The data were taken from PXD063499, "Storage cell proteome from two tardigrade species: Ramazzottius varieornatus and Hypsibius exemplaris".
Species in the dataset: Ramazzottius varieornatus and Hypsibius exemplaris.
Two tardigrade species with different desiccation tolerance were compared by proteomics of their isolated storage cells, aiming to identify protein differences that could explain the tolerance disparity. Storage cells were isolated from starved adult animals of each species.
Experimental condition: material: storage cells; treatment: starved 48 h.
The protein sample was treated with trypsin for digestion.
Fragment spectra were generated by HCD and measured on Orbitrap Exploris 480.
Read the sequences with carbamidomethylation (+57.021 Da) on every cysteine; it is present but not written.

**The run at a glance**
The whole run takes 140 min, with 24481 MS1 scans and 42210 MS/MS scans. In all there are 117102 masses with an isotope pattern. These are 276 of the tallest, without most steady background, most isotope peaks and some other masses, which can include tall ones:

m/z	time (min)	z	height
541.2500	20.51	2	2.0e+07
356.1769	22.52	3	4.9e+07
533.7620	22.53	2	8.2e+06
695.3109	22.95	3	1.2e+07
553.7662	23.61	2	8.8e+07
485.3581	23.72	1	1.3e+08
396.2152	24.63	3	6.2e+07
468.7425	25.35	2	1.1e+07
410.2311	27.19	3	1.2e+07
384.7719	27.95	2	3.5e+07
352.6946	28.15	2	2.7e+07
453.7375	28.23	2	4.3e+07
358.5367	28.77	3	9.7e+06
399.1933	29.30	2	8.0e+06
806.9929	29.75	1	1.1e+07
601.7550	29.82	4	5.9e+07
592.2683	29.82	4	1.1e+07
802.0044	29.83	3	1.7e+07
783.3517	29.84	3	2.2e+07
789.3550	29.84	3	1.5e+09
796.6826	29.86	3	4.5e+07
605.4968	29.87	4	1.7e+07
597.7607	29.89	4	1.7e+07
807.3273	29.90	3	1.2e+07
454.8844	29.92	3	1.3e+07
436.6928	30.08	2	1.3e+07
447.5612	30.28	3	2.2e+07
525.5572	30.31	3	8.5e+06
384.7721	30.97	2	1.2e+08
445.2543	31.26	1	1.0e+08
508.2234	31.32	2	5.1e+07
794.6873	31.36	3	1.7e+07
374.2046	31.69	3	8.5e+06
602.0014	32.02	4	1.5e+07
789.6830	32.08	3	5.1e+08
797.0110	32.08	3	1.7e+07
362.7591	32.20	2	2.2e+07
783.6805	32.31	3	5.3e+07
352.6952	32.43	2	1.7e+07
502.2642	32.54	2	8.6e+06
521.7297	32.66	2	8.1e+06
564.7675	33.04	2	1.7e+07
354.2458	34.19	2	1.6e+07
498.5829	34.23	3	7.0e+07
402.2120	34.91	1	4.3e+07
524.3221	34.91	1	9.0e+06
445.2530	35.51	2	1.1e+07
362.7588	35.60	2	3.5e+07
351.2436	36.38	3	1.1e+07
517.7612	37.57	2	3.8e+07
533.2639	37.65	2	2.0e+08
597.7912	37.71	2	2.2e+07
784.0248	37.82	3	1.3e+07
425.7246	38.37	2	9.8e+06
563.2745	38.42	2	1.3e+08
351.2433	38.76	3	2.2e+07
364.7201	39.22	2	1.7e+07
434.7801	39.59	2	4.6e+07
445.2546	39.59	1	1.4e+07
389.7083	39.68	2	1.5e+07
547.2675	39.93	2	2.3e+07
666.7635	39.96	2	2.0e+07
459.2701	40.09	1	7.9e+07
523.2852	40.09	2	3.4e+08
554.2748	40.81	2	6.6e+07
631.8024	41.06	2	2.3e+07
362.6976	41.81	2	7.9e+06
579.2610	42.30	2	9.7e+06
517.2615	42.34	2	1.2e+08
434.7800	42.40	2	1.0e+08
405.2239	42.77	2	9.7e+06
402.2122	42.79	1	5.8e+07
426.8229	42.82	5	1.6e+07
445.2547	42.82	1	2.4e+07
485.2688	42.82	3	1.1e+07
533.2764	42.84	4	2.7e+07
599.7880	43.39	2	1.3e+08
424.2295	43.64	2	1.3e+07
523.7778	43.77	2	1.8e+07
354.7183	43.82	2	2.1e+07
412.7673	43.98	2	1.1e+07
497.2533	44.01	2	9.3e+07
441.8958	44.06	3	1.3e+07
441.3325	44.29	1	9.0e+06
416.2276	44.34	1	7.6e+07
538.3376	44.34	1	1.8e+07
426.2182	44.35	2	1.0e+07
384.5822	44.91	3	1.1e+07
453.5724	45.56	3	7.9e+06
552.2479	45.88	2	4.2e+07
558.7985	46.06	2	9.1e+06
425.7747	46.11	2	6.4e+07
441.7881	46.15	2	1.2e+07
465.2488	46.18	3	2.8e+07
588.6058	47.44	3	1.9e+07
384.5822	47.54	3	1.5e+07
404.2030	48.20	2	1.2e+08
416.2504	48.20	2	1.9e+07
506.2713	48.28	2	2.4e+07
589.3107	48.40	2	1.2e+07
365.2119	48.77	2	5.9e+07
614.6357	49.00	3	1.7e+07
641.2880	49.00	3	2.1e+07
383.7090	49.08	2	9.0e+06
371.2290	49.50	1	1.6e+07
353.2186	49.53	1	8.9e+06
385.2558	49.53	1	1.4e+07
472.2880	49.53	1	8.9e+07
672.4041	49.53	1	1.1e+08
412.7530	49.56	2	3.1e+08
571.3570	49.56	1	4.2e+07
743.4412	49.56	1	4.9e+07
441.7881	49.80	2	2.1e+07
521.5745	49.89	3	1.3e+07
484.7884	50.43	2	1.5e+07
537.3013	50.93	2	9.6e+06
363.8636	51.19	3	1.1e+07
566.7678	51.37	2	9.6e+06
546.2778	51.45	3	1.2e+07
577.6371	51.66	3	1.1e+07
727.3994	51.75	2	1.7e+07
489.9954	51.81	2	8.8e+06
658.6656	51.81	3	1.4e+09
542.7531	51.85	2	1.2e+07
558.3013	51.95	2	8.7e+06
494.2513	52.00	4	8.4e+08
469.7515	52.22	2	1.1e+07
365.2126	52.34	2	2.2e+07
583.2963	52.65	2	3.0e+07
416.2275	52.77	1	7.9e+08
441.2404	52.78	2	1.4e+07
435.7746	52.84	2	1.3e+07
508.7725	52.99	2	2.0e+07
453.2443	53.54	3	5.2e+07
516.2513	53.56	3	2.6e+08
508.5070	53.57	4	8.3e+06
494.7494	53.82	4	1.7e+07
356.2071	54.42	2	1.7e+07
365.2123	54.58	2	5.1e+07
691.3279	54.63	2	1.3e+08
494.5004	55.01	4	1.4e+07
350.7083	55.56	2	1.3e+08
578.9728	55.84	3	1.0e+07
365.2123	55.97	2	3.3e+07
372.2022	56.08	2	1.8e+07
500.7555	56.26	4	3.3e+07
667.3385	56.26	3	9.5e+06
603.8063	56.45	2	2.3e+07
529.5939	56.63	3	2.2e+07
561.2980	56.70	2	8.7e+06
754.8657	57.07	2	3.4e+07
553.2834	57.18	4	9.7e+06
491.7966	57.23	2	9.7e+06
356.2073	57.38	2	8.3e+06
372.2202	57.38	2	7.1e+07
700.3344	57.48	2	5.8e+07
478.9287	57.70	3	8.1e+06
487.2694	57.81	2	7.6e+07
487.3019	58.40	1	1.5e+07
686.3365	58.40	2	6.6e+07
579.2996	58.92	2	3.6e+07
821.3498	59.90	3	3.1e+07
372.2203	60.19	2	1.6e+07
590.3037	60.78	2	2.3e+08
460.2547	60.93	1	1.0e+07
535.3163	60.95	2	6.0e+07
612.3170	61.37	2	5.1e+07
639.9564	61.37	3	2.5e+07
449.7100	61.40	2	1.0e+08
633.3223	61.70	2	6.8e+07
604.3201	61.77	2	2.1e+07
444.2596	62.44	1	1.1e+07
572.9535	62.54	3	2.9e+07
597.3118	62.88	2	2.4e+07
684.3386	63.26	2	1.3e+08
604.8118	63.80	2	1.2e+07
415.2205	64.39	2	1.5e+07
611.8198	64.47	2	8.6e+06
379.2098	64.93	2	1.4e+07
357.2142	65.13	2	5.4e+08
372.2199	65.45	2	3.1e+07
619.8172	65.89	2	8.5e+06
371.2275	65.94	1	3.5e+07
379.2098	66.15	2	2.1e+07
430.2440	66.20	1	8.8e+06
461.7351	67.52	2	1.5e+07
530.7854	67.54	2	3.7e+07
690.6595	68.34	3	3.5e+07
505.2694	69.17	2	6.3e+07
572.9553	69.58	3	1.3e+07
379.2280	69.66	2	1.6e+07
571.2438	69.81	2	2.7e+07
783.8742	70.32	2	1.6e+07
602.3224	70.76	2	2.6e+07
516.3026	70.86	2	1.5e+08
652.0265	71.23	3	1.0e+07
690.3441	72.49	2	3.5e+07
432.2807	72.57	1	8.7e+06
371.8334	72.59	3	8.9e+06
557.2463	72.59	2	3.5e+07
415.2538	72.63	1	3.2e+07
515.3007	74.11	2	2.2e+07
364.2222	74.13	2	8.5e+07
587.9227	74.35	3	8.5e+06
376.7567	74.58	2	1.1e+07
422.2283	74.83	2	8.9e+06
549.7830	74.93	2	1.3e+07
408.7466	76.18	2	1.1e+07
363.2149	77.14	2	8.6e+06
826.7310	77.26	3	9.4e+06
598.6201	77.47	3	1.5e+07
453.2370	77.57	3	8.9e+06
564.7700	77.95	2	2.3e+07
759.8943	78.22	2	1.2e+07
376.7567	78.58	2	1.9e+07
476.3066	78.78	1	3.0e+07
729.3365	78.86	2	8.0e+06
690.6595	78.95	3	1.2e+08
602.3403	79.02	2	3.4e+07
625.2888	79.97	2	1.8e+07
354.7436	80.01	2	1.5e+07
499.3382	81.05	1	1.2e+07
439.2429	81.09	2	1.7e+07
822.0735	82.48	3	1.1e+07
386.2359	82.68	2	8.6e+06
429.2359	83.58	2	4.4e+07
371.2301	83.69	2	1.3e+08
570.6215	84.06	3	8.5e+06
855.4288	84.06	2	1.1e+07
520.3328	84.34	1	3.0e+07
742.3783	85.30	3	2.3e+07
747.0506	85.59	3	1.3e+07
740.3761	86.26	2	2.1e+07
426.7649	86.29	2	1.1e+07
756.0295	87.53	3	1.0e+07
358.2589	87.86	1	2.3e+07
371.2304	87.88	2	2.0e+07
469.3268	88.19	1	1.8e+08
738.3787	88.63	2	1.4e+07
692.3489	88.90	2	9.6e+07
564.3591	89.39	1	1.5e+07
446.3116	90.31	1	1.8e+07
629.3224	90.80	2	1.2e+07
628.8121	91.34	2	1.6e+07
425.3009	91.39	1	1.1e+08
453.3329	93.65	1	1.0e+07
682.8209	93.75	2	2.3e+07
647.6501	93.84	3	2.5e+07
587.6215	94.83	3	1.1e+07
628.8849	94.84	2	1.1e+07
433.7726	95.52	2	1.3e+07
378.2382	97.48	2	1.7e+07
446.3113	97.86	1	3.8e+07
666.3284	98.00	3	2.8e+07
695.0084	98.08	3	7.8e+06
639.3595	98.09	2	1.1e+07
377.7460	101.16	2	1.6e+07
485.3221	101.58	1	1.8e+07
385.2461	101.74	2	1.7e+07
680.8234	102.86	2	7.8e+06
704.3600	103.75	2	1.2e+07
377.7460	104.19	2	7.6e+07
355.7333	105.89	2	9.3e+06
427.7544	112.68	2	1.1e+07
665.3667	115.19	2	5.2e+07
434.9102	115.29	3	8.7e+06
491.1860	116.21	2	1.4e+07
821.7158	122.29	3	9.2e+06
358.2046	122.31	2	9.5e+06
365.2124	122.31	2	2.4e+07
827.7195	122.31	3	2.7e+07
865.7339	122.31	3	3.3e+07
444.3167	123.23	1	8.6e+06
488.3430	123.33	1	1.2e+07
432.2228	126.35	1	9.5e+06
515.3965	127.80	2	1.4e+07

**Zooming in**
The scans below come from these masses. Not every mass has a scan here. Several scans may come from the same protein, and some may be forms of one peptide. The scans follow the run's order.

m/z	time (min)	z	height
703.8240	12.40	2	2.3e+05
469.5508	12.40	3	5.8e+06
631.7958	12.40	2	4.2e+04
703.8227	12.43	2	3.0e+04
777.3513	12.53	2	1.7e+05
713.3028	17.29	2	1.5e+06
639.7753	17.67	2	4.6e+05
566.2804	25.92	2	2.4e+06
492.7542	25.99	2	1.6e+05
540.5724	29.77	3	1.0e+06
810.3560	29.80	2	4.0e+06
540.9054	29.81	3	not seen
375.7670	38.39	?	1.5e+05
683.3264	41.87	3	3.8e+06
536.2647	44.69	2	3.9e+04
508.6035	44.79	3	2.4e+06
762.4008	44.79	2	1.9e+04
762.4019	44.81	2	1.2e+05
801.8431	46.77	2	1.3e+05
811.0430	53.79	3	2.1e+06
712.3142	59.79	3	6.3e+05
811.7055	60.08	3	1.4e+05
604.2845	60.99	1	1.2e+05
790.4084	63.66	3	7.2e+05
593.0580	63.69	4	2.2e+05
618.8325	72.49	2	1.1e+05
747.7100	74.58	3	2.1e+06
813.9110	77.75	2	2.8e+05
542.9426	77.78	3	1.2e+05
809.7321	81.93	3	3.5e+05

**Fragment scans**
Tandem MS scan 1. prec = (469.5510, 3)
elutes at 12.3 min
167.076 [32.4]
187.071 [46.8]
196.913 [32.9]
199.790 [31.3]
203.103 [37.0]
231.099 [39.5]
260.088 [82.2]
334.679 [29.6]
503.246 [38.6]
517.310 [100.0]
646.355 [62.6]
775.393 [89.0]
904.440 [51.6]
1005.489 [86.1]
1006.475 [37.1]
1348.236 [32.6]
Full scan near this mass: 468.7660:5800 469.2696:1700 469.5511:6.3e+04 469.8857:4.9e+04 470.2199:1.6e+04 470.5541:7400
Assigned peaks: y(6) (517.31) | y(7) (646.36) | y(8) (775.39) | y(9) (904.44) | y(10) (1005.49) | y(10)^2+ (503.25) | b(3) (260.09) | int(DA) (187.07) | int(TE-CO) (203.10) | int(TE) (231.10)
Top hit: SGDAATEEEGGAGKK
Probability correct: 0.90
Source protein: Uncharacterized protein (BV898_06842, A0A1W0WVI5)

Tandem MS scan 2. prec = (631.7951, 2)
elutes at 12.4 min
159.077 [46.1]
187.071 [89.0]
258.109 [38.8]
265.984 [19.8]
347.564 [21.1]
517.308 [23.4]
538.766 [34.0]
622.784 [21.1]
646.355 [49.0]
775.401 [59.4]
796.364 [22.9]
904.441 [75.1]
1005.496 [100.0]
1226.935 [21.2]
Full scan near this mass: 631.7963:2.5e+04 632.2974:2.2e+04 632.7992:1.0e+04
Compared with scan 1, this peptide measures about 144.06 Da lighter. The two peak together, so the shorter may have broken off the longer in the ion source. Recurring here: that scan's y(6), y(7), y(8), y(9) and y(10).
Assigned peaks: y(6) (517.31) | y(7) (646.36) | y(8) (775.40) | y(9) (904.44) | y(10) (1005.50) | y(11)^2+ (538.77) | b(2) (187.07) | b(3) (258.11) | a(2) (159.08)
Top hit: DAATEEEGGAGKK
Probability correct: 0.99
Source protein: Uncharacterized protein (BV898_06842, A0A1W0WVI5)

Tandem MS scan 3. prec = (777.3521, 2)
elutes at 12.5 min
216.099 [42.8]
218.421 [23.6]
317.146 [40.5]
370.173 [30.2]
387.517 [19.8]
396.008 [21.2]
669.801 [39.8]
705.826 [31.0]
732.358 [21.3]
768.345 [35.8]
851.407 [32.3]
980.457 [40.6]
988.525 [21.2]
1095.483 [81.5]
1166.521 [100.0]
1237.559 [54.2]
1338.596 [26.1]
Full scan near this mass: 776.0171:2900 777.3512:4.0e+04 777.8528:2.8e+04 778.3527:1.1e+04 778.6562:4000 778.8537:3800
Assigned peaks: y(8) (851.41) | y(9) (980.46) | y(10) (1095.48) | y(11) (1166.52) | y(12) (1237.56) | y(13) (1338.60) | y(13)^2+ (669.80) | b(3) (216.10) | b(4) (317.15) | b(5)-H2O (370.17) | precursor-H2O^2+ (768.35)
Top hit: SGATAADEEEGSSSKK
Probability correct: 0.90
Source protein: Uncharacterized protein (BV898_06842, A0A1W0WVI5)

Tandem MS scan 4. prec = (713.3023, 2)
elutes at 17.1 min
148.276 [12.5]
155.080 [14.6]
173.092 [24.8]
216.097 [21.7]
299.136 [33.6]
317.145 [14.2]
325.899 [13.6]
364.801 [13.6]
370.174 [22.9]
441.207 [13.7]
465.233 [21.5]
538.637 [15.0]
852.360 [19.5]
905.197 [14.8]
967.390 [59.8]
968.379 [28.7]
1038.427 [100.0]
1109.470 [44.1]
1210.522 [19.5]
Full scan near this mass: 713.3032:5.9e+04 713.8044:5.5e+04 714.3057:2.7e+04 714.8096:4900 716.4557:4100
Against scan 3, this peptide measures about 128.10 Da lighter. Recurring here: scan 3's b(3) and b(4). Moved by the same mass: that scan's y(9) to 852.36 (y(8) here), y(10) to 967.39 (y(9) here), y(11) to 1038.43 (y(10) here), y(12) to 1109.47 (y(11) here), y(13) to 1210.52 (y(12) here).
Assigned peaks: y(5) (465.23) | y(8) (852.36) | y(9) (967.39) | y(10) (1038.43) | y(11) (1109.47) | y(12) (1210.52) | b(3) (216.10) | b(4) (317.15) | b(4)-H2O (299.14) | b(5)-H2O (370.17) | b(6)-H2O (441.21) | int(AT) (173.09)
Top hit: SGATAADEEEGSSSK
Probability correct: 0.90
Source protein: Uncharacterized protein (BV898_06842, A0A1W0WVI5)

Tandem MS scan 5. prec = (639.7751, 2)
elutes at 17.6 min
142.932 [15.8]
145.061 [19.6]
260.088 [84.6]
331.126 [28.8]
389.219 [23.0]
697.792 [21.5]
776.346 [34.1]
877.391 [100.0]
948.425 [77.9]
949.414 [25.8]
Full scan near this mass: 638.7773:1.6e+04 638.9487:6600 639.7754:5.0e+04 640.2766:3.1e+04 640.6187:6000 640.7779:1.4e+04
Against scan 1, the neutral mass is about 128.10 Da lighter. Shared peaks include that scan's b(3). Shifted by that mass: that scan's y(6) to 389.22 (y(5) here), y(9) to 776.35 (y(8) here), y(10) to 877.39 (y(9) here).
Assigned peaks: y(5) (389.22) | y(8) (776.35) | y(9) (877.39) | y(10) (948.43) | b(2) (145.06) | b(3) (260.09) | b(4) (331.13)
Top hit: SGDAATEEEGGAGK
Probability correct: 0.90
Source protein: Uncharacterized protein (BV898_06842, A0A1W0WVI5)

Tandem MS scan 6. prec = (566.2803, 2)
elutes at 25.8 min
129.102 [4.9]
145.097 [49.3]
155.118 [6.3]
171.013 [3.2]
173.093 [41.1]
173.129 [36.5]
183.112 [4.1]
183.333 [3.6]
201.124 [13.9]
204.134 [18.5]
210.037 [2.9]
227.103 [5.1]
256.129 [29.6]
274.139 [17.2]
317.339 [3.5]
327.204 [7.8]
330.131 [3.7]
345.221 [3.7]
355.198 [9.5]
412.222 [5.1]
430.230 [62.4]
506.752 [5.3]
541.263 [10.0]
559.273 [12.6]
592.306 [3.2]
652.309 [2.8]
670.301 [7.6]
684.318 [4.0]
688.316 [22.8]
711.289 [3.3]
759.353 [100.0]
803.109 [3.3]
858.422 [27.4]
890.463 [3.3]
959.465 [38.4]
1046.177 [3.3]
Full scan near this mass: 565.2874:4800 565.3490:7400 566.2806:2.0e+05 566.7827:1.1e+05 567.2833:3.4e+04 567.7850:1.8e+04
Assigned peaks: y(2) (204.13) | y(4) (430.23) | y(5) (559.27) | y(6) (688.32) | y(7) (759.35) | y(8) (858.42) | y(9) (959.47) | b(2) (173.09) | b(3) (274.14) | y(1)-H2O (129.10) | y(4)-H2O (412.22) | y(5)-H2O (541.26) | y(6)-H2O (670.30) | y(10)-H2O^2+ (506.75) | b(3)-H2O (256.13) | b(4)-H2O (355.20) | b(7)-H2O (684.32) | a(2) (145.10) | int(TV-CO) (173.13) | int(TV-H2O) (183.11) | int(TV) (201.12) | int(EP) (227.10) | int(AEE) (330.13)
Top hit: TATVAEEPEGK
Probability correct: 0.99
Source protein: Uncharacterized protein (BV898_06842, A0A1W0WVI5)

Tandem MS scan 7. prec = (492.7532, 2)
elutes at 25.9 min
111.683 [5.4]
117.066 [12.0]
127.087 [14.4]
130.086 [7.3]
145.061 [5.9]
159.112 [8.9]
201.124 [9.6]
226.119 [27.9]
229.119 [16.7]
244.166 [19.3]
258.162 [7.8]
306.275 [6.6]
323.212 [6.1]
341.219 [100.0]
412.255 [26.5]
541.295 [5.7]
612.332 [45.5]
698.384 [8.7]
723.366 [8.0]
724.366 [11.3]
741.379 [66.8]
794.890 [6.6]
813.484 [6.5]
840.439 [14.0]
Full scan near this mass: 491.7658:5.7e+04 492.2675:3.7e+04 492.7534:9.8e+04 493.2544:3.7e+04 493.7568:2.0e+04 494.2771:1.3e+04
Assigned peaks: y(2) (244.17) | y(3) (341.22) | y(4) (412.26) | y(5) (541.30) | y(6) (612.33) | y(7) (741.38) | y(8) (840.44) | b(2) (145.06) | y(1)-NH3 (130.09) | y(7)-H2O (723.37) | b(3)-H2O (226.12) | a(2) (117.07) | int(VE-CO) (201.12) | int(VE) (229.12)
Top hit: GSVEAEAPPK
Probability correct: 0.99
Source protein: Uncharacterized protein (BV898_06842, A0A1W0WVI5)

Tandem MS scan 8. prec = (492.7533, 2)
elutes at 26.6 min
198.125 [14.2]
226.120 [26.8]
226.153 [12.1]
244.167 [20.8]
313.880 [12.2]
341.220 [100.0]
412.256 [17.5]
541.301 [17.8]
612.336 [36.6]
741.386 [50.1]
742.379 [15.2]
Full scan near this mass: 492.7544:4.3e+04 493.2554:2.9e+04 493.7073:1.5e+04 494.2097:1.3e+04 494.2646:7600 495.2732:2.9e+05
The same precursor as scan 7. Recurring here: scan 7's y(2), y(3), y(4), y(5), y(6) and y(7).
Assigned peaks: y(2) (244.17) | y(3) (341.22) | y(4) (412.26) | y(5) (541.30) | y(6) (612.34) | y(7) (741.39) | b(3)-H2O (226.12)
Top hit: GSVEAEAPPK
Probability correct: 0.99
Source protein: Uncharacterized protein (BV898_06842, A0A1W0WVI5)

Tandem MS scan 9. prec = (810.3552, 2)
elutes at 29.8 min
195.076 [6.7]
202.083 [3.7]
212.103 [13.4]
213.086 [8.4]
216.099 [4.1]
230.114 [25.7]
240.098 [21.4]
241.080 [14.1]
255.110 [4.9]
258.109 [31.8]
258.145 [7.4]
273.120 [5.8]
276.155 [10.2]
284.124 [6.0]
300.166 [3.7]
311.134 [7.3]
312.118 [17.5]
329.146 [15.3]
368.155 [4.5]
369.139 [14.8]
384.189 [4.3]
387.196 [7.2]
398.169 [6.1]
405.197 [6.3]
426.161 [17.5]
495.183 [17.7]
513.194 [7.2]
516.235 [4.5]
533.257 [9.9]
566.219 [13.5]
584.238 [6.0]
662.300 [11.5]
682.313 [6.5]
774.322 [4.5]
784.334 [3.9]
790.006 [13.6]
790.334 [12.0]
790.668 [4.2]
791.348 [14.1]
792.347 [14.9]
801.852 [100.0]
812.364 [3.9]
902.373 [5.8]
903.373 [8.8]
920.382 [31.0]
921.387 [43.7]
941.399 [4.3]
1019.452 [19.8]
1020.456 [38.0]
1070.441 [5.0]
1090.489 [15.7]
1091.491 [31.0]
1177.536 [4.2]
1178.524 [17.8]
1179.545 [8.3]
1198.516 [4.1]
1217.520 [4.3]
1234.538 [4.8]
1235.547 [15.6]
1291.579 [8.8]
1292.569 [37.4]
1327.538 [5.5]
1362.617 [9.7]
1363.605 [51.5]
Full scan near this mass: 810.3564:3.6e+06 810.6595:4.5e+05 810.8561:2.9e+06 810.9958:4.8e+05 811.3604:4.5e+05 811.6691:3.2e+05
Assigned peaks: y(2) (276.16) | y(3) (405.20) | y(4) (533.26) | y(5) (662.30) | y(6) (791.35) | y(7) (920.38) | y(8) (1019.45) | y(9) (1090.49) | y(10) (1177.54) | y(11) (1234.54) | y(12) (1291.58) | y(13) (1362.62) | b(2) (258.11) | b(3) (329.15) | y(2)-H2O (258.15) | y(4)-NH3 (516.24) | y(6)-NH3 (774.32) | y(7)-H2O (902.37) | y(7)-NH3 (903.37) | y(11)-NH3 (1217.52) | b(2)-H2O (240.10) | b(2)-NH3 (241.08) | b(3)-H2O (311.13) | b(3)-NH3 (312.12) | b(4)-H2O (368.16) | b(4)-NH3 (369.14) | b(5)-NH3 (426.16) | b(6)-NH3 (513.19) | b(7)-NH3 (584.24) | b(8)-H2O (682.31) | b(10)-NH3 (941.40) | b(11)-NH3 (1070.44) | b(13)-NH3 (1327.54) | a(2) (230.11) | precursor-NH3^2+ (801.85) | int(GGS) (202.08) | int(GSA) (216.10) | int(AGGS) (273.12)
Top hit: QEAGGSAVEEEQEEK
Probability correct: 0.99
Source protein: Uncharacterized protein (BV898_06842, A0A1W0WVI5)

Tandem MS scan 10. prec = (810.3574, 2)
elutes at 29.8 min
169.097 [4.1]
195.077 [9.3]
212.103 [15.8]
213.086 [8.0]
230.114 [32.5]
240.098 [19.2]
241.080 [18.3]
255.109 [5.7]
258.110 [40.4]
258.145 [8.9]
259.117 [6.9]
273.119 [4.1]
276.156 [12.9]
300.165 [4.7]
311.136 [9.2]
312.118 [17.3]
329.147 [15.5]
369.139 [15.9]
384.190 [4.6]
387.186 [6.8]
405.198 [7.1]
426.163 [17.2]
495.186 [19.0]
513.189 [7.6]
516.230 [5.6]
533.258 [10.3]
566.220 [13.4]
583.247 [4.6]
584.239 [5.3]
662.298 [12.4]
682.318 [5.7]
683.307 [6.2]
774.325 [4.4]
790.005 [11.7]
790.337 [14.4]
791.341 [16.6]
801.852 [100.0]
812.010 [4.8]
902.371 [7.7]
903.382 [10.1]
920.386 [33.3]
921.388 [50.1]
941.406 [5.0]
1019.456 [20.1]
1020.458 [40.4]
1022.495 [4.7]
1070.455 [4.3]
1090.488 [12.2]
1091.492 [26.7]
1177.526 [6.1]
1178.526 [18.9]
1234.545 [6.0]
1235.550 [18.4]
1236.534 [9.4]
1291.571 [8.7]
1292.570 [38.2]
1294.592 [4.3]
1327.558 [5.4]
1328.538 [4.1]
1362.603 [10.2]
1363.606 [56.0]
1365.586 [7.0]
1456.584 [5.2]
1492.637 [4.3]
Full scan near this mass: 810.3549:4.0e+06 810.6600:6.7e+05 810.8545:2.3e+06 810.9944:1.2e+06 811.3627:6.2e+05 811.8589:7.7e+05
The same precursor as scan 9 and at about the same time. Recurring here: scan 9's y(6), y(7), y(8), y(9), y(10), y(11), y(12) and y(13).
Assigned peaks: y(2) (276.16) | y(3) (405.20) | y(4) (533.26) | y(5) (662.30) | y(6) (791.34) | y(7) (920.39) | y(8) (1019.46) | y(9) (1090.49) | y(10) (1177.53) | y(11) (1234.55) | y(12) (1291.57) | y(13) (1362.60) | b(2) (258.11) | b(3) (329.15) | y(2)-H2O (258.15) | y(3)-H2O (387.19) | y(4)-NH3 (516.23) | y(6)-NH3 (774.33) | y(7)-H2O (902.37) | b(2)-H2O (240.10) | b(2)-NH3 (241.08) | b(3)-H2O (311.14) | b(3)-NH3 (312.12) | b(4)-NH3 (369.14) | b(5)-NH3 (426.16) | b(6)-NH3 (513.19) | b(7)-H2O (583.25) | b(7)-NH3 (584.24) | b(8)-H2O (682.32) | b(8)-NH3 (683.31) | b(14)-NH3 (1456.58) | a(2) (230.11) | precursor-NH3^2+ (801.85) | int(AGGS) (273.12)
Top hit: QEAGGSAVEEEQEEK
Probability correct: 0.99
Source protein: Uncharacterized protein (BV898_06842, A0A1W0WVI5)

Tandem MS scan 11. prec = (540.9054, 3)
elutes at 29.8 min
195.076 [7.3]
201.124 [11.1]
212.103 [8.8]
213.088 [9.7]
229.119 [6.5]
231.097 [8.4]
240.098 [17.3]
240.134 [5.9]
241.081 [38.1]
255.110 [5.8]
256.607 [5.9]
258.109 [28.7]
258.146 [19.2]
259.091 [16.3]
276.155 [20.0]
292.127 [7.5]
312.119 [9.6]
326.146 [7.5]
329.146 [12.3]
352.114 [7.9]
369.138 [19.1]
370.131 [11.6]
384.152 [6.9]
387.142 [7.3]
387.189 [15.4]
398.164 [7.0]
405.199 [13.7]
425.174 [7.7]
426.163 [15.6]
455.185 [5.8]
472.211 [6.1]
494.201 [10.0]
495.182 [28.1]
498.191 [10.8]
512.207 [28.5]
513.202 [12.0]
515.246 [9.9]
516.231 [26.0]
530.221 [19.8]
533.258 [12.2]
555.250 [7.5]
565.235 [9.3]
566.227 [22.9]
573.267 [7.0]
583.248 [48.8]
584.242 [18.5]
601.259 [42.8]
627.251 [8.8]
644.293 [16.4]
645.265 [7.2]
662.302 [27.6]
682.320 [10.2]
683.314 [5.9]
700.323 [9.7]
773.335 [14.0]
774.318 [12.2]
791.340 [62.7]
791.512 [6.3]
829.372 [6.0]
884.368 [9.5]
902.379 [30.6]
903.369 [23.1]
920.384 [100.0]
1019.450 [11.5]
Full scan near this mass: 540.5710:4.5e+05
Assigned peaks: y(2) (276.16) | y(3) (405.20) | y(4) (533.26) | y(5) (662.30) | y(6) (791.34) | y(7) (920.38) | y(8) (1019.45) | b(2) (258.11) | b(3) (329.15) | b(6) (530.22) | b(7) (601.26) | b(8) (700.32) | b(9) (829.37) | y(2)-H2O (258.15) | y(3)-H2O (387.19) | y(4)-H2O (515.25) | y(4)-NH3 (516.23) | y(5)-H2O (644.29) | y(5)-NH3 (645.27) | y(6)-H2O (773.34) | y(6)-NH3 (774.32) | y(7)-H2O (902.38) | y(7)-NH3 (903.37) | b(2)-H2O (240.10) | b(2)-NH3 (241.08) | b(3)-NH3 (312.12) | b(4)-NH3 (369.14) | b(5)-H2O (425.17) | b(5)-NH3 (426.16) | b(6)-H2O (512.21) | b(6)-NH3 (513.20) | b(7)-H2O (583.25) | b(8)-H2O (682.32) | a(7) (573.27) | int(VE-CO) (201.12) | int(VE) (229.12) | int(EE-CO) (231.10) | int(EE) (259.09)
Top hit: QEAGGSAVEEEQEEK as its M+1 isotope
Probability correct: 0.99
Source protein: Uncharacterized protein (BV898_06842, A0A1W0WVI5)

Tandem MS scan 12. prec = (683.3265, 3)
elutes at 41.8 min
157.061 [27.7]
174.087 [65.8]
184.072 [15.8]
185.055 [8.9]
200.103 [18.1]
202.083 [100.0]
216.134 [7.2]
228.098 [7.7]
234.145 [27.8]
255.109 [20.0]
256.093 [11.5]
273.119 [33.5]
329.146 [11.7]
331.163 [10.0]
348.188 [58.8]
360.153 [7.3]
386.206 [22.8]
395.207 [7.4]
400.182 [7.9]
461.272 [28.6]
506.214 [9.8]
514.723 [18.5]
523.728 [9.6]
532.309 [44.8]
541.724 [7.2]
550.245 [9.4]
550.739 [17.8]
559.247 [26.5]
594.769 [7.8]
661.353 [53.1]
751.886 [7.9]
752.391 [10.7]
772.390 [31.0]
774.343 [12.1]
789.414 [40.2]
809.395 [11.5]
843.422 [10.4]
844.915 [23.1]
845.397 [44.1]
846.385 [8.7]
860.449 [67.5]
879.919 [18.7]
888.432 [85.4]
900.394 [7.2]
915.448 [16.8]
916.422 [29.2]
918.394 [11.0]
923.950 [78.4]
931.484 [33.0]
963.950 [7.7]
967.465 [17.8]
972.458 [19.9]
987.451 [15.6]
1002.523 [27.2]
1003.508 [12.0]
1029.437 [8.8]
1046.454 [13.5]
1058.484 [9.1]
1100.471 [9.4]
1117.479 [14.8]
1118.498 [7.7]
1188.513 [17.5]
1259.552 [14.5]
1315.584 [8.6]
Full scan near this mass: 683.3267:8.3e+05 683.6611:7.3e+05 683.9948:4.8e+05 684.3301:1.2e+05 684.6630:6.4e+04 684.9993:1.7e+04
Assigned peaks: y(2) (234.15) | y(3) (348.19) | y(4) (461.27) | y(5) (532.31) | y(6) (661.35) | y(7) (789.41) | y(7)^2+ (395.21) | y(8) (860.45) | y(9) (931.48) | y(10) (1002.52) | y(14)^2+ (751.89) | y(15)^2+ (809.40) | y(16)^2+ (844.92) | y(17)^2+ (888.43) | y(18)^2+ (923.95) | y(19)^2+ (967.47) | b(2) (202.08) | b(3) (273.12) | b(4) (360.15) | b(9) (918.39) | b(10) (1046.45) | b(10)^2+ (523.73) | b(11) (1117.48) | b(11)^2+ (559.25) | b(12) (1188.51) | b(12)^2+ (594.77) | b(13) (1259.55) | y(2)-H2O (216.13) | y(3)-NH3 (331.16) | y(7)-NH3 (772.39) | y(7)-H2O^2+ (386.21) | y(8)-NH3 (843.42) | y(17)-NH3^2+ (879.92) | b(2)-H2O (184.07) | b(2)-NH3 (185.06) | b(3)-H2O (255.11) | b(3)-NH3 (256.09) | b(10)-H2O^2+ (514.72) | b(11)-NH3 (1100.47) | b(11)-H2O^2+ (550.25) | b(11)-NH3^2+ (550.74) | a(2) (174.09) | int(QA) (200.10) | int(AQE) (329.15) | int(AAQE) (400.18) | y(14)^2+ iso1 (752.39)
Top hit: NSASADRESQAAAQEAINSK
Probability correct: 0.99
Source protein: Uncharacterized protein (BV898_06842, A0A1W0WVI5)

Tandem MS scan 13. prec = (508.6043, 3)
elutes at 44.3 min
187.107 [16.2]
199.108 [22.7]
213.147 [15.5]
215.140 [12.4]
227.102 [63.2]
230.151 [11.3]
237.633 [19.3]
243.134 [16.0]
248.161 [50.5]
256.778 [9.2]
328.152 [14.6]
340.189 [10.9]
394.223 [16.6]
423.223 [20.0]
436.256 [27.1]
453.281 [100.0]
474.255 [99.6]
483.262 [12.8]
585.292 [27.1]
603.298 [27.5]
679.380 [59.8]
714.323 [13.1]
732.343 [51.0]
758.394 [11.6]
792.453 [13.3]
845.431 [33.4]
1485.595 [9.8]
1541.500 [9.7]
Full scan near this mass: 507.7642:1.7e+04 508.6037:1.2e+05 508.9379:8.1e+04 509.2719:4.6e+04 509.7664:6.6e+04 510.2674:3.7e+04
Assigned peaks: y(2) (248.16) | y(4) (474.26) | y(4)^2+ (237.63) | y(5) (603.30) | y(6) (732.34) | y(7) (845.43) | y(7)^2+ (423.22) | b(4) (453.28) | b(6) (679.38) | b(6)^2+ (340.19) | b(7) (792.45) | y(2)-H2O (230.15) | y(5)-H2O (585.29) | y(6)-H2O (714.32) | b(4)-NH3 (436.26) | int(PE-CO) (199.11) | int(EL-CO) (215.14) | int(PE) (227.10) | int(EL) (243.13) | int(PET) (328.15)
Top hit: KQPVPELEEPETK
Probability correct: 0.99
Source protein: Uncharacterized protein (BV898_06842, A0A1W0WVI5)

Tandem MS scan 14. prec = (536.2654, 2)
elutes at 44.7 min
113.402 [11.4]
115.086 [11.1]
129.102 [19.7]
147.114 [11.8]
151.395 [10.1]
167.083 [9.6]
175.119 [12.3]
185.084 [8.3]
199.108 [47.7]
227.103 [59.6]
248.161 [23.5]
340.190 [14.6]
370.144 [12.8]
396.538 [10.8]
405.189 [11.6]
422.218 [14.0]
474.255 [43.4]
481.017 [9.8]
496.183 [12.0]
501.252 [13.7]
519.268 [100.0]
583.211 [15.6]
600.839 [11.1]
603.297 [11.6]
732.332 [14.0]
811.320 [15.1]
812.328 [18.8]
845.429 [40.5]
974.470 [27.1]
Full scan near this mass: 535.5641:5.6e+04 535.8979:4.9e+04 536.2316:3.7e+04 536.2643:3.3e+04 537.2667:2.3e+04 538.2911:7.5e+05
Compared with scan 13, the neutral mass is about 452.27 Da lighter. Shared peaks include scan 13's y(2), y(4), y(5), y(6) and y(7). Moved by the same mass: scan 13's b(6) to 227.10 (b(2) here).
Assigned peaks: y(1) (147.11) | y(2) (248.16) | y(4) (474.26) | y(5) (603.30) | y(6) (732.33) | y(7) (845.43) | y(8) (974.47) | b(2) (227.10) | b(3) (340.19) | y(1)-H2O (129.10) | a(2) (199.11)
Top hit: PELEEPETK
Probability correct: 0.99
Source protein: Uncharacterized protein (BV898_06842, A0A1W0WVI5)

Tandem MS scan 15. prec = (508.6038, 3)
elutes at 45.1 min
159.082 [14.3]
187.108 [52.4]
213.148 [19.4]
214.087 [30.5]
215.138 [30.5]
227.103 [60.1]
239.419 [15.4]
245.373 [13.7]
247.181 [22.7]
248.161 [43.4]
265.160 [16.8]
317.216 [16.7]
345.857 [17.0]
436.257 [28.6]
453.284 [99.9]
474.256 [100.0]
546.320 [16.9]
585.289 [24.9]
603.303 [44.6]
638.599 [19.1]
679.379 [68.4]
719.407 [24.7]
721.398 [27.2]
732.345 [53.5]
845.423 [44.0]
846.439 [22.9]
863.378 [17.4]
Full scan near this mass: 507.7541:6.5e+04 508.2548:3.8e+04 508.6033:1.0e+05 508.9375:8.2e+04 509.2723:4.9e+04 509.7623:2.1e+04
The same precursor as scan 13. The peaks in common include that scan's b(4), b(6), y(2), y(4), y(5), y(6) and y(7).
Assigned peaks: y(2) (248.16) | y(4) (474.26) | y(5) (603.30) | y(6) (732.35) | y(7) (845.42) | b(4) (453.28) | b(6) (679.38) | y(5)-H2O (585.29) | b(4)-NH3 (436.26) | int(PE) (227.10)
Top hit: KQPVPELEEPETK
Probability correct: 0.99
Source protein: Uncharacterized protein (BV898_06842, A0A1W0WVI5)

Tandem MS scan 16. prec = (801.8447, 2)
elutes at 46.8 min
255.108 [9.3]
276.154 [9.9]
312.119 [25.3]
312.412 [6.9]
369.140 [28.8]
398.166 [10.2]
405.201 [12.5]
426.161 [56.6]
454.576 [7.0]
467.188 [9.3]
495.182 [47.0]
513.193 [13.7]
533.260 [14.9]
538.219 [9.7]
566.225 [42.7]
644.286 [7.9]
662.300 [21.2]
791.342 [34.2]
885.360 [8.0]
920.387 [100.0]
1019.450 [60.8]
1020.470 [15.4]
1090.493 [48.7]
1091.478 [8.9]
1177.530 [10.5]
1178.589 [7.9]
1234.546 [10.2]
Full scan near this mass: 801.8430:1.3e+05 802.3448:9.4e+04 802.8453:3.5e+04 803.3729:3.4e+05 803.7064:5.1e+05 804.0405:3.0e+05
Compared with scan 9, this peptide measures about 17.02 Da lighter. The peaks in common include that scan's y(4), y(5), y(6), y(7), y(8), y(9), y(10) and y(11). Shifted by that mass: that scan's b(3) to 312.12.
Assigned peaks: y(2) (276.15) | y(3) (405.20) | y(4) (533.26) | y(5) (662.30) | y(6) (791.34) | y(7) (920.39) | y(8) (1019.45) | y(9) (1090.49) | y(10) (1177.53) | y(11) (1234.55) | b(3) (312.12) | b(4) (369.14) | b(5) (426.16) | b(6) (513.19) | y(5)-H2O (644.29) | b(6)-H2O (495.18) | b(7)-H2O (566.23) | a(5) (398.17)
Top hit: (-17.03)-QEAGGSAVEEEQEEK
Probability correct: 0.99
Source protein: Uncharacterized protein (BV898_06842, A0A1W0WVI5)

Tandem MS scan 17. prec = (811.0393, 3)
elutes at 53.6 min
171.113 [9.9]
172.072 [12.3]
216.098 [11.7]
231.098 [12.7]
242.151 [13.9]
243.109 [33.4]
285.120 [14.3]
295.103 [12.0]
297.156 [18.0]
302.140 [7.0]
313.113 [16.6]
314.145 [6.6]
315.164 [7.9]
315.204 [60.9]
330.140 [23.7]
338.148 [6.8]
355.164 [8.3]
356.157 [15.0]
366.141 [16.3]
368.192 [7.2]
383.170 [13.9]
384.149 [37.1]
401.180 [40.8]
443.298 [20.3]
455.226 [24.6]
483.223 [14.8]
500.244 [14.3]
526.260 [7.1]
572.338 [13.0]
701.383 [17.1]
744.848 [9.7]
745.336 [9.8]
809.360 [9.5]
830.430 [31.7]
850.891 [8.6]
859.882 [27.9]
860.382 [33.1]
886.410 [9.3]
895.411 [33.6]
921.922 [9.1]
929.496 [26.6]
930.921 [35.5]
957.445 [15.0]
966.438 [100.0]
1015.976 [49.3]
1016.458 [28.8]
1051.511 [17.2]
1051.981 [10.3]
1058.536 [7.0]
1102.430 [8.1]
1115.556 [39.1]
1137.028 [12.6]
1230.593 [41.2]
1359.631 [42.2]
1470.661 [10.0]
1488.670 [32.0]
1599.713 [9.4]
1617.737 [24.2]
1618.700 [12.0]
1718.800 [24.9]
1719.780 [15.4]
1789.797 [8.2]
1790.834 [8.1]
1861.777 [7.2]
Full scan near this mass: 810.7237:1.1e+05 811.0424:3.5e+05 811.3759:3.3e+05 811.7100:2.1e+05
Assigned peaks: y(3) (315.20) | y(4) (443.30) | y(5) (572.34) | y(6) (701.38) | y(7) (830.43) | y(8) (929.50) | y(9) (1058.54) | y(10) (1115.56) | y(11) (1230.59) | y(12) (1359.63) | y(13) (1488.67) | y(13)^2+ (744.85) | y(14) (1617.74) | y(14)^2+ (809.36) | y(15)^2+ (859.88) | y(16) (1789.80) | y(16)^2+ (895.41) | y(17)^2+ (930.92) | y(18)^2+ (966.44) | y(19)^2+ (1015.98) | y(20)^2+ (1051.51) | y(22)^2+ (1137.03) | b(3) (216.10) | b(4) (330.14) | b(5) (401.18) | b(6) (500.24) | y(13)-H2O (1470.66) | y(14)-H2O (1599.71) | y(15)-H2O^2+ (850.89) | y(16)-H2O^2+ (886.41) | y(17)-H2O^2+ (921.92) | y(18)-H2O^2+ (957.45) | b(4)-NH3 (313.11) | b(5)-H2O (383.17) | b(5)-NH3 (384.15) | b(6)-NH3 (483.22) | int(AV) (171.11) | int(GN) (172.07) | int(TE) (231.10) | int(AVA) (242.15) | int(AGN) (243.11) | int(AGNA) (314.15) | y(15)^2+ iso1 (860.38)
Top hit: SAGNAVAAATEEEDGEVEEEKPAK
Probability correct: 0.99
Source protein: Uncharacterized protein (BV898_06842, A0A1W0WVI5)

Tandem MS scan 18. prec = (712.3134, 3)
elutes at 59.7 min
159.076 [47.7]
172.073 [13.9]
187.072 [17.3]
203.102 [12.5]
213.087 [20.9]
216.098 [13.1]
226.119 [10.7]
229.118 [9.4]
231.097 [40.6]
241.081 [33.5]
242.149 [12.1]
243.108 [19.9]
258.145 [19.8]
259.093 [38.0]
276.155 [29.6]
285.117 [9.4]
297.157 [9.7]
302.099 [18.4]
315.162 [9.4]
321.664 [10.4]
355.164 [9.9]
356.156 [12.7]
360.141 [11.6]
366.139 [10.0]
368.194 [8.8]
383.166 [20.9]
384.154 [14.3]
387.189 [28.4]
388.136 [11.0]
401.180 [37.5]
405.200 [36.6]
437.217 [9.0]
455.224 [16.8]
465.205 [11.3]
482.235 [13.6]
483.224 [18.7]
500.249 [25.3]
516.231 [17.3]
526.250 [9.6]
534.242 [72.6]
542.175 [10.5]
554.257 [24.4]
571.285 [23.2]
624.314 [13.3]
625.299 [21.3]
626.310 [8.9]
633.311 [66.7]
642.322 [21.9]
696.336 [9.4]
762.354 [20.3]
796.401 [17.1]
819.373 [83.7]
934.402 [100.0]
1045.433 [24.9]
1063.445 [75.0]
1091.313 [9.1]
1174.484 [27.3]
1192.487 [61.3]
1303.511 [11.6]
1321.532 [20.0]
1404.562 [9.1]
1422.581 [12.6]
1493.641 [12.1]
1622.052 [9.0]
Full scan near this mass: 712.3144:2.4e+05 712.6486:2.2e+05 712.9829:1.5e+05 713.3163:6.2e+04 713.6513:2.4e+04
Relative to scan 17, this peptide measures about 296.18 Da lighter. Recurring here: scan 17's b(3), b(5) and b(6). Moved by the same mass: that scan's y(5) to 276.16 (y(2) here), y(6) to 405.20 (y(3) here), y(7) to 534.24 (y(4) here), y(8) to 633.31 (y(5) here), y(9) to 762.35 (y(6) here).
Assigned peaks: y(2) (276.16) | y(3) (405.20) | y(3)^2+ (203.10) | y(4) (534.24) | y(5) (633.31) | y(6) (762.35) | y(7) (819.37) | y(8) (934.40) | y(9) (1063.45) | y(10) (1192.49) | y(11) (1321.53) | y(12) (1422.58) | b(2) (159.08) | b(3) (216.10) | b(5) (401.18) | b(6) (500.25) | b(7) (571.29) | b(8) (642.32) | y(2)-H2O (258.15) | y(3)-H2O (387.19) | y(4)-H2O (516.23) | y(9)-H2O (1045.43) | y(10)-H2O (1174.48) | y(11)-H2O (1303.51) | y(12)-H2O (1404.56) | b(5)-H2O (383.17) | b(5)-NH3 (384.15) | b(6)-H2O (482.24) | b(6)-NH3 (483.22) | b(7)-NH3 (554.26) | b(8)-H2O (624.31) | b(8)-NH3 (625.30) | b(9)-NH3 (696.34) | b(10)-H2O (796.40) | int(GN) (172.07) | int(GE) (187.07) | int(TE-H2O) (213.09) | int(EV) (229.12) | int(TE) (231.10) | int(EE-H2O) (241.08) | int(AVA) (242.15) | int(AGN) (243.11) | int(EE) (259.09) | int(EDG) (302.10) | int(TEE) (360.14) | int(EEE) (388.14)
Top hit: SAGNAVAAATEEEDGEVEEEK
Probability correct: 0.99
Source protein: Uncharacterized protein (BV898_06842, A0A1W0WVI5)

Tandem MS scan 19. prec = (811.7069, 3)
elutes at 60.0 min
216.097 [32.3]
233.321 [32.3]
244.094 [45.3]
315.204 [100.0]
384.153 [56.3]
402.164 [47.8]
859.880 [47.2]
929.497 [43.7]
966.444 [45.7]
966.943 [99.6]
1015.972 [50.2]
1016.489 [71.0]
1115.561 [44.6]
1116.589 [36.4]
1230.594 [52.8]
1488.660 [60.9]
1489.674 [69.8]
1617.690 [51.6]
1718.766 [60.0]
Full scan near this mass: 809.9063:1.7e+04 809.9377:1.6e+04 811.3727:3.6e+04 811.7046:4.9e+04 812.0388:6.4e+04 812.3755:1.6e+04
Assigned peaks: y(3) (315.20) | y(8) (929.50) | y(10) (1115.56) | y(11) (1230.59) | y(13) (1488.66) | y(14) (1617.69) | y(15) (1718.77) | y(15)^2+ (859.88) | y(18)^2+ (966.44) | y(19)^2+ (1015.97) | b(3) (216.10) | b(5) (402.16) | b(5)-H2O (384.15) | int(AGN(+0.98)) (244.09) | y(18)^2+ iso1 (966.94) | y(13) iso1 (1489.67)
Top hit: SAGN(+0.98)AVAAATEEEDGEVEEEKPAK as its M+1 isotope
Probability correct: 0.90
Source protein: Uncharacterized protein (BV898_06842, A0A1W0WVI5)

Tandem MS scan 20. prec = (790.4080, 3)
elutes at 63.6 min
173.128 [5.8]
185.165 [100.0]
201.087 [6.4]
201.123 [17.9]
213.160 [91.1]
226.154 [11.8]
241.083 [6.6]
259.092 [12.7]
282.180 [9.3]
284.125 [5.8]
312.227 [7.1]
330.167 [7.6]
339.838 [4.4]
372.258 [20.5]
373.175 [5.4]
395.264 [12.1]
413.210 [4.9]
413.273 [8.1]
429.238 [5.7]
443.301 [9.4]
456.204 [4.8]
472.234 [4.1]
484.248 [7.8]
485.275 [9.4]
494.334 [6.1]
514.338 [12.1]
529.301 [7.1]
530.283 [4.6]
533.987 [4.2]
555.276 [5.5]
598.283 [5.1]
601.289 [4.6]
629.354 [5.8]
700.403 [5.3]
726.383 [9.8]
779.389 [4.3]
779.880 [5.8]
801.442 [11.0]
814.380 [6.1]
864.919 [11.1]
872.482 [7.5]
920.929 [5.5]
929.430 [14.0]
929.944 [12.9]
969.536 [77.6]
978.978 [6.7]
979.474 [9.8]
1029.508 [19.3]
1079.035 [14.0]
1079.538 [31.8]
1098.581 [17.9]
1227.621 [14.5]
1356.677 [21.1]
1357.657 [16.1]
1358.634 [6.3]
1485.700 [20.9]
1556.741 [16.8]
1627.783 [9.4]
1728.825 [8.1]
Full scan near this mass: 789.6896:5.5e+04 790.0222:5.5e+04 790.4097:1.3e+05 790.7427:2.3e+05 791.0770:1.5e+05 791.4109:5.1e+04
Assigned peaks: y(3) (372.26) | y(4) (443.30) | y(5) (514.34) | y(6) (629.35) | y(7) (700.40) | y(8) (801.44) | y(9) (872.48) | y(10) (969.54) | y(10)^2+ (485.28) | y(11) (1098.58) | y(12) (1227.62) | y(13) (1356.68) | y(14) (1485.70) | y(15) (1556.74) | y(16) (1627.78) | y(16)^2+ (814.38) | y(17) (1728.83) | y(17)^2+ (864.92) | y(18)^2+ (929.43) | y(19)^2+ (978.98) | y(20)^2+ (1029.51) | y(21)^2+ (1079.04) | b(2) (213.16) | b(3) (312.23) | b(4) (413.27) | y(18)-NH3^2+ (920.93) | b(4)-H2O (395.26) | b(5)-H2O (494.33) | a(2) (185.17) | int(VT-CO) (173.13) | int(AE) (201.09) | int(VT) (201.12) | int(PK) (226.15) | int(EE-H2O) (241.08) | int(EE) (259.09) | int(TVE) (330.17) | int(ETAA) (373.18) | int(VTVE) (429.24) | y(19)^2+ iso1 (979.47) | y(21)^2+ iso1 (1079.54)
Top hit: IVVTVETAAEEEEPATADAAPKK
Probability correct: 0.99
Source protein: Uncharacterized protein (BV898_06842, A0A1W0WVI5)

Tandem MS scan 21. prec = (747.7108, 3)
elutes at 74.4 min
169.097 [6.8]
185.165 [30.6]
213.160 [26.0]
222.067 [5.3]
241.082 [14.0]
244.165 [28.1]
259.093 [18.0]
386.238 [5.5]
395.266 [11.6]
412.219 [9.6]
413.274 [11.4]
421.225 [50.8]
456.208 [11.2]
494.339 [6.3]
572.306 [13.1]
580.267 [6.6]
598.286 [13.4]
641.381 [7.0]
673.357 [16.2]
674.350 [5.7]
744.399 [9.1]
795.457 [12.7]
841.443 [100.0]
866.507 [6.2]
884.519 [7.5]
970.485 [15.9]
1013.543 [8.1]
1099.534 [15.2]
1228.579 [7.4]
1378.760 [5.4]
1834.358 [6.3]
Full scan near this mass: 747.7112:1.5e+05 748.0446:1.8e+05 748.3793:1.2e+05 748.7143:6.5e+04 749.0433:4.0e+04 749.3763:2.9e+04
Relative to scan 20, this peptide measures about 128.09 Da lighter. The peaks in common include that scan's b(2) and b(4). Shifted by that mass: scan 20's y(3) to 244.17 (y(2) here), y(5) to 386.24 (y(4) here), y(7) to 572.31 (y(6) here), y(8) to 673.36 (y(7) here), y(9) to 744.40 (y(8) here).
Assigned peaks: y(2) (244.17) | y(4) (386.24) | y(6) (572.31) | y(7) (673.36) | y(8) (744.40) | y(9) (841.44) | y(9)^2+ (421.23) | y(10) (970.49) | y(11) (1099.53) | y(12) (1228.58) | b(2) (213.16) | b(4) (413.27) | b(6) (641.38) | b(9) (884.52) | b(10) (1013.54) | y(9)-H2O^2+ (412.22) | b(4)-H2O (395.27) | b(5)-H2O (494.34) | b(8)-H2O (795.46) | b(9)-H2O (866.51) | a(2) (185.17) | int(PA) (169.10) | int(EE-H2O) (241.08) | int(EE) (259.09) | int(PATAD) (456.21)
Top hit: IVVTVETAAEEEEPATADAAPK
Probability correct: 0.99
Source protein: Uncharacterized protein (BV898_06842, A0A1W0WVI5)

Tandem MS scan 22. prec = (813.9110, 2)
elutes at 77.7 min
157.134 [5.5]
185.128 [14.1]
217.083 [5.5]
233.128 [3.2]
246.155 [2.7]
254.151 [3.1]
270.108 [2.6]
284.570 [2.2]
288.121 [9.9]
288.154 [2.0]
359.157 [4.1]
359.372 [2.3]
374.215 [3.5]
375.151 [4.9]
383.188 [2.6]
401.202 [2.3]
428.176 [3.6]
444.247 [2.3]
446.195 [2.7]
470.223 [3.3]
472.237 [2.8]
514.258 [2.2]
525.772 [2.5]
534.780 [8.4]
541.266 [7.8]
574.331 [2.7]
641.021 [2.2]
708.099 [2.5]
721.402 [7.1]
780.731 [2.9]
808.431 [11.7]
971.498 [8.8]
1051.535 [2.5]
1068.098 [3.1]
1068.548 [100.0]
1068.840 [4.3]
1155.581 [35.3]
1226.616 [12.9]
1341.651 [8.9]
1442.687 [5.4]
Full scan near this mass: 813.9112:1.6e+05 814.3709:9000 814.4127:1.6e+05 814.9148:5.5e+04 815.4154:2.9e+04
Assigned peaks: y(2) (246.16) | y(3) (374.22) | y(5) (574.33) | y(6) (721.40) | y(7) (808.43) | y(8) (971.50) | y(9) (1068.55) | y(9)^2+ (534.78) | y(10) (1155.58) | y(11) (1226.62) | y(12) (1341.65) | y(13) (1442.69) | b(2) (185.13) | b(4) (401.20) | b(5) (472.24) | y(9)-H2O^2+ (525.77) | b(4)-H2O (383.19) | b(6)-H2O (541.27) | a(2) (157.13) | a(5) (444.25) | int(TD) (217.08) | int(ATD-H2O) (270.11) | int(ATD) (288.12) | int(ATDA) (359.16) | int(TDAS) (375.15)
Top hit: LATDASPYSFTVQAR
Probability correct: 0.99
Source protein: Uncharacterized protein (BV898_06842, A0A1W0WVI5)

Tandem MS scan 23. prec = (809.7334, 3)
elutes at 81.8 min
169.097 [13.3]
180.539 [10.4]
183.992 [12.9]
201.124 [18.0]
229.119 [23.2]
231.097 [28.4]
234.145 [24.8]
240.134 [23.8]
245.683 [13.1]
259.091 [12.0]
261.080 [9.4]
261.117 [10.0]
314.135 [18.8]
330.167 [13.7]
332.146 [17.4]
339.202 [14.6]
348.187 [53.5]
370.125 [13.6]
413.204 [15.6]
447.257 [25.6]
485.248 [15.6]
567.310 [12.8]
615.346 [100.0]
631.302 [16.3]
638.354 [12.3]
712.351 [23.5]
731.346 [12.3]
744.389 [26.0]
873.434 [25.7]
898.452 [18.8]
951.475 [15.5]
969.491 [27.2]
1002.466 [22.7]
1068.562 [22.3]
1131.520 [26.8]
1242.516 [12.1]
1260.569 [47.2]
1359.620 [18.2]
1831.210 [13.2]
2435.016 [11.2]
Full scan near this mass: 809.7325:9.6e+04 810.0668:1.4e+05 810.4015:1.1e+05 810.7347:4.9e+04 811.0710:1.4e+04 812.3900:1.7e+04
Assigned peaks: y(2) (234.15) | y(3) (348.19) | y(4) (447.26) | y(6) (615.35) | y(7) (744.39) | y(8) (873.43) | y(9) (1002.47) | y(10) (1131.52) | y(11) (1260.57) | y(12) (1359.62) | b(2) (231.10) | b(3) (332.15) | b(9) (898.45) | b(10) (969.49) | b(11) (1068.56) | b(3)-H2O (314.14) | b(4)-H2O (413.20) | b(7)-H2O (712.35) | b(10)-H2O (951.48) | int(AP) (169.10) | int(TV) (201.12) | int(VE) (229.12) | int(APA) (240.13) | int(EE) (259.09) | int(ETV) (330.17) | int(VAPA) (339.20) | int(PAAVVE) (567.31)
Top hit: TETVEVAPAAVVEEEEEPAVNSK
Probability correct: 0.99
Source protein: Uncharacterized protein (BV898_06842, A0A1W0WVI5)

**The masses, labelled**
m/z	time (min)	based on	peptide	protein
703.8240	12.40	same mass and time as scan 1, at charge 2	SGDAATEEEGGAGKK	Uncharacterized protein (A0A1W0WVI5)
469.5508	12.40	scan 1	SGDAATEEEGGAGKK	Uncharacterized protein (A0A1W0WVI5)
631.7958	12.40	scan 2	DAATEEEGGAGKK	Uncharacterized protein (A0A1W0WVI5)
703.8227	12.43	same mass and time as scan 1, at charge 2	SGDAATEEEGGAGKK	Uncharacterized protein (A0A1W0WVI5)
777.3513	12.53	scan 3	SGATAADEEEGSSSKK	Uncharacterized protein (A0A1W0WVI5)
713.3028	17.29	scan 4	SGATAADEEEGSSSK	Uncharacterized protein (A0A1W0WVI5)
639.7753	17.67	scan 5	SGDAATEEEGGAGK	Uncharacterized protein (A0A1W0WVI5)
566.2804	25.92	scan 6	TATVAEEPEGK	Uncharacterized protein (A0A1W0WVI5)
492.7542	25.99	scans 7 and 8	GSVEAEAPPK	Uncharacterized protein (A0A1W0WVI5)
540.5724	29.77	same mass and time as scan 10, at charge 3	QEAGGSAVEEEQEEK	Uncharacterized protein (A0A1W0WVI5)
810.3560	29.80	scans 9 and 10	QEAGGSAVEEEQEEK	Uncharacterized protein (A0A1W0WVI5)
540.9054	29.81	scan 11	QEAGGSAVEEEQEEK as its M+1 isotope	Uncharacterized protein (A0A1W0WVI5)
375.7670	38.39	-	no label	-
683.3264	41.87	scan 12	NSASADRESQAAAQEAINSK	Uncharacterized protein (A0A1W0WVI5)
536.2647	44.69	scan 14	PELEEPETK	Uncharacterized protein (A0A1W0WVI5)
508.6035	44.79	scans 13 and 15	KQPVPELEEPETK	Uncharacterized protein (A0A1W0WVI5)
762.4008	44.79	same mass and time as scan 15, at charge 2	KQPVPELEEPETK	Uncharacterized protein (A0A1W0WVI5)
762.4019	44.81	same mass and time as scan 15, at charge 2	KQPVPELEEPETK	Uncharacterized protein (A0A1W0WVI5)
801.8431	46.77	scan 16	(-17.03)-QEAGGSAVEEEQEEK	Uncharacterized protein (A0A1W0WVI5)
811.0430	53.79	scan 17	SAGNAVAAATEEEDGEVEEEKPAK	Uncharacterized protein (A0A1W0WVI5)
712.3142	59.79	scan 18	SAGNAVAAATEEEDGEVEEEK	Uncharacterized protein (A0A1W0WVI5)
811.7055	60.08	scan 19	SAGN(+0.98)AVAAATEEEDGEVEEEKPAK as its M+1 isotope	Uncharacterized protein (A0A1W0WVI5)
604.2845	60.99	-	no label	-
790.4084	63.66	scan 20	IVVTVETAAEEEEPATADAAPKK	Uncharacterized protein (A0A1W0WVI5)
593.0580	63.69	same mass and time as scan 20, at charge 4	IVVTVETAAEEEEPATADAAPKK	Uncharacterized protein (A0A1W0WVI5)
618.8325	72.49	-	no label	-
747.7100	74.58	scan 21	IVVTVETAAEEEEPATADAAPK	Uncharacterized protein (A0A1W0WVI5)
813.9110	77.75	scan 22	LATDASPYSFTVQAR	Uncharacterized protein (A0A1W0WVI5)
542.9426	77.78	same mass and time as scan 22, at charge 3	LATDASPYSFTVQAR	Uncharacterized protein (A0A1W0WVI5)
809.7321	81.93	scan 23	TETVEVAPAAVVEEEEEPAVNSK	Uncharacterized protein (A0A1W0WVI5)

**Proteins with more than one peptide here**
- Scans 1, 2, 3, 4, 5, 6, 7, 8, 9, 10, 11, 12, 13, 14, 15, 16, 17, 18, 19, 20, 21, 22 and 23: 17 peptides of Uncharacterized protein (BV898_06842, A0A1W0WVI5). These scans cover residues 45-59, 335-357, 372-394, 419-429, 445-457, 475-484, 489-512, 516-530, 627-642, 678-692 and 732-751 of its 1616 residues.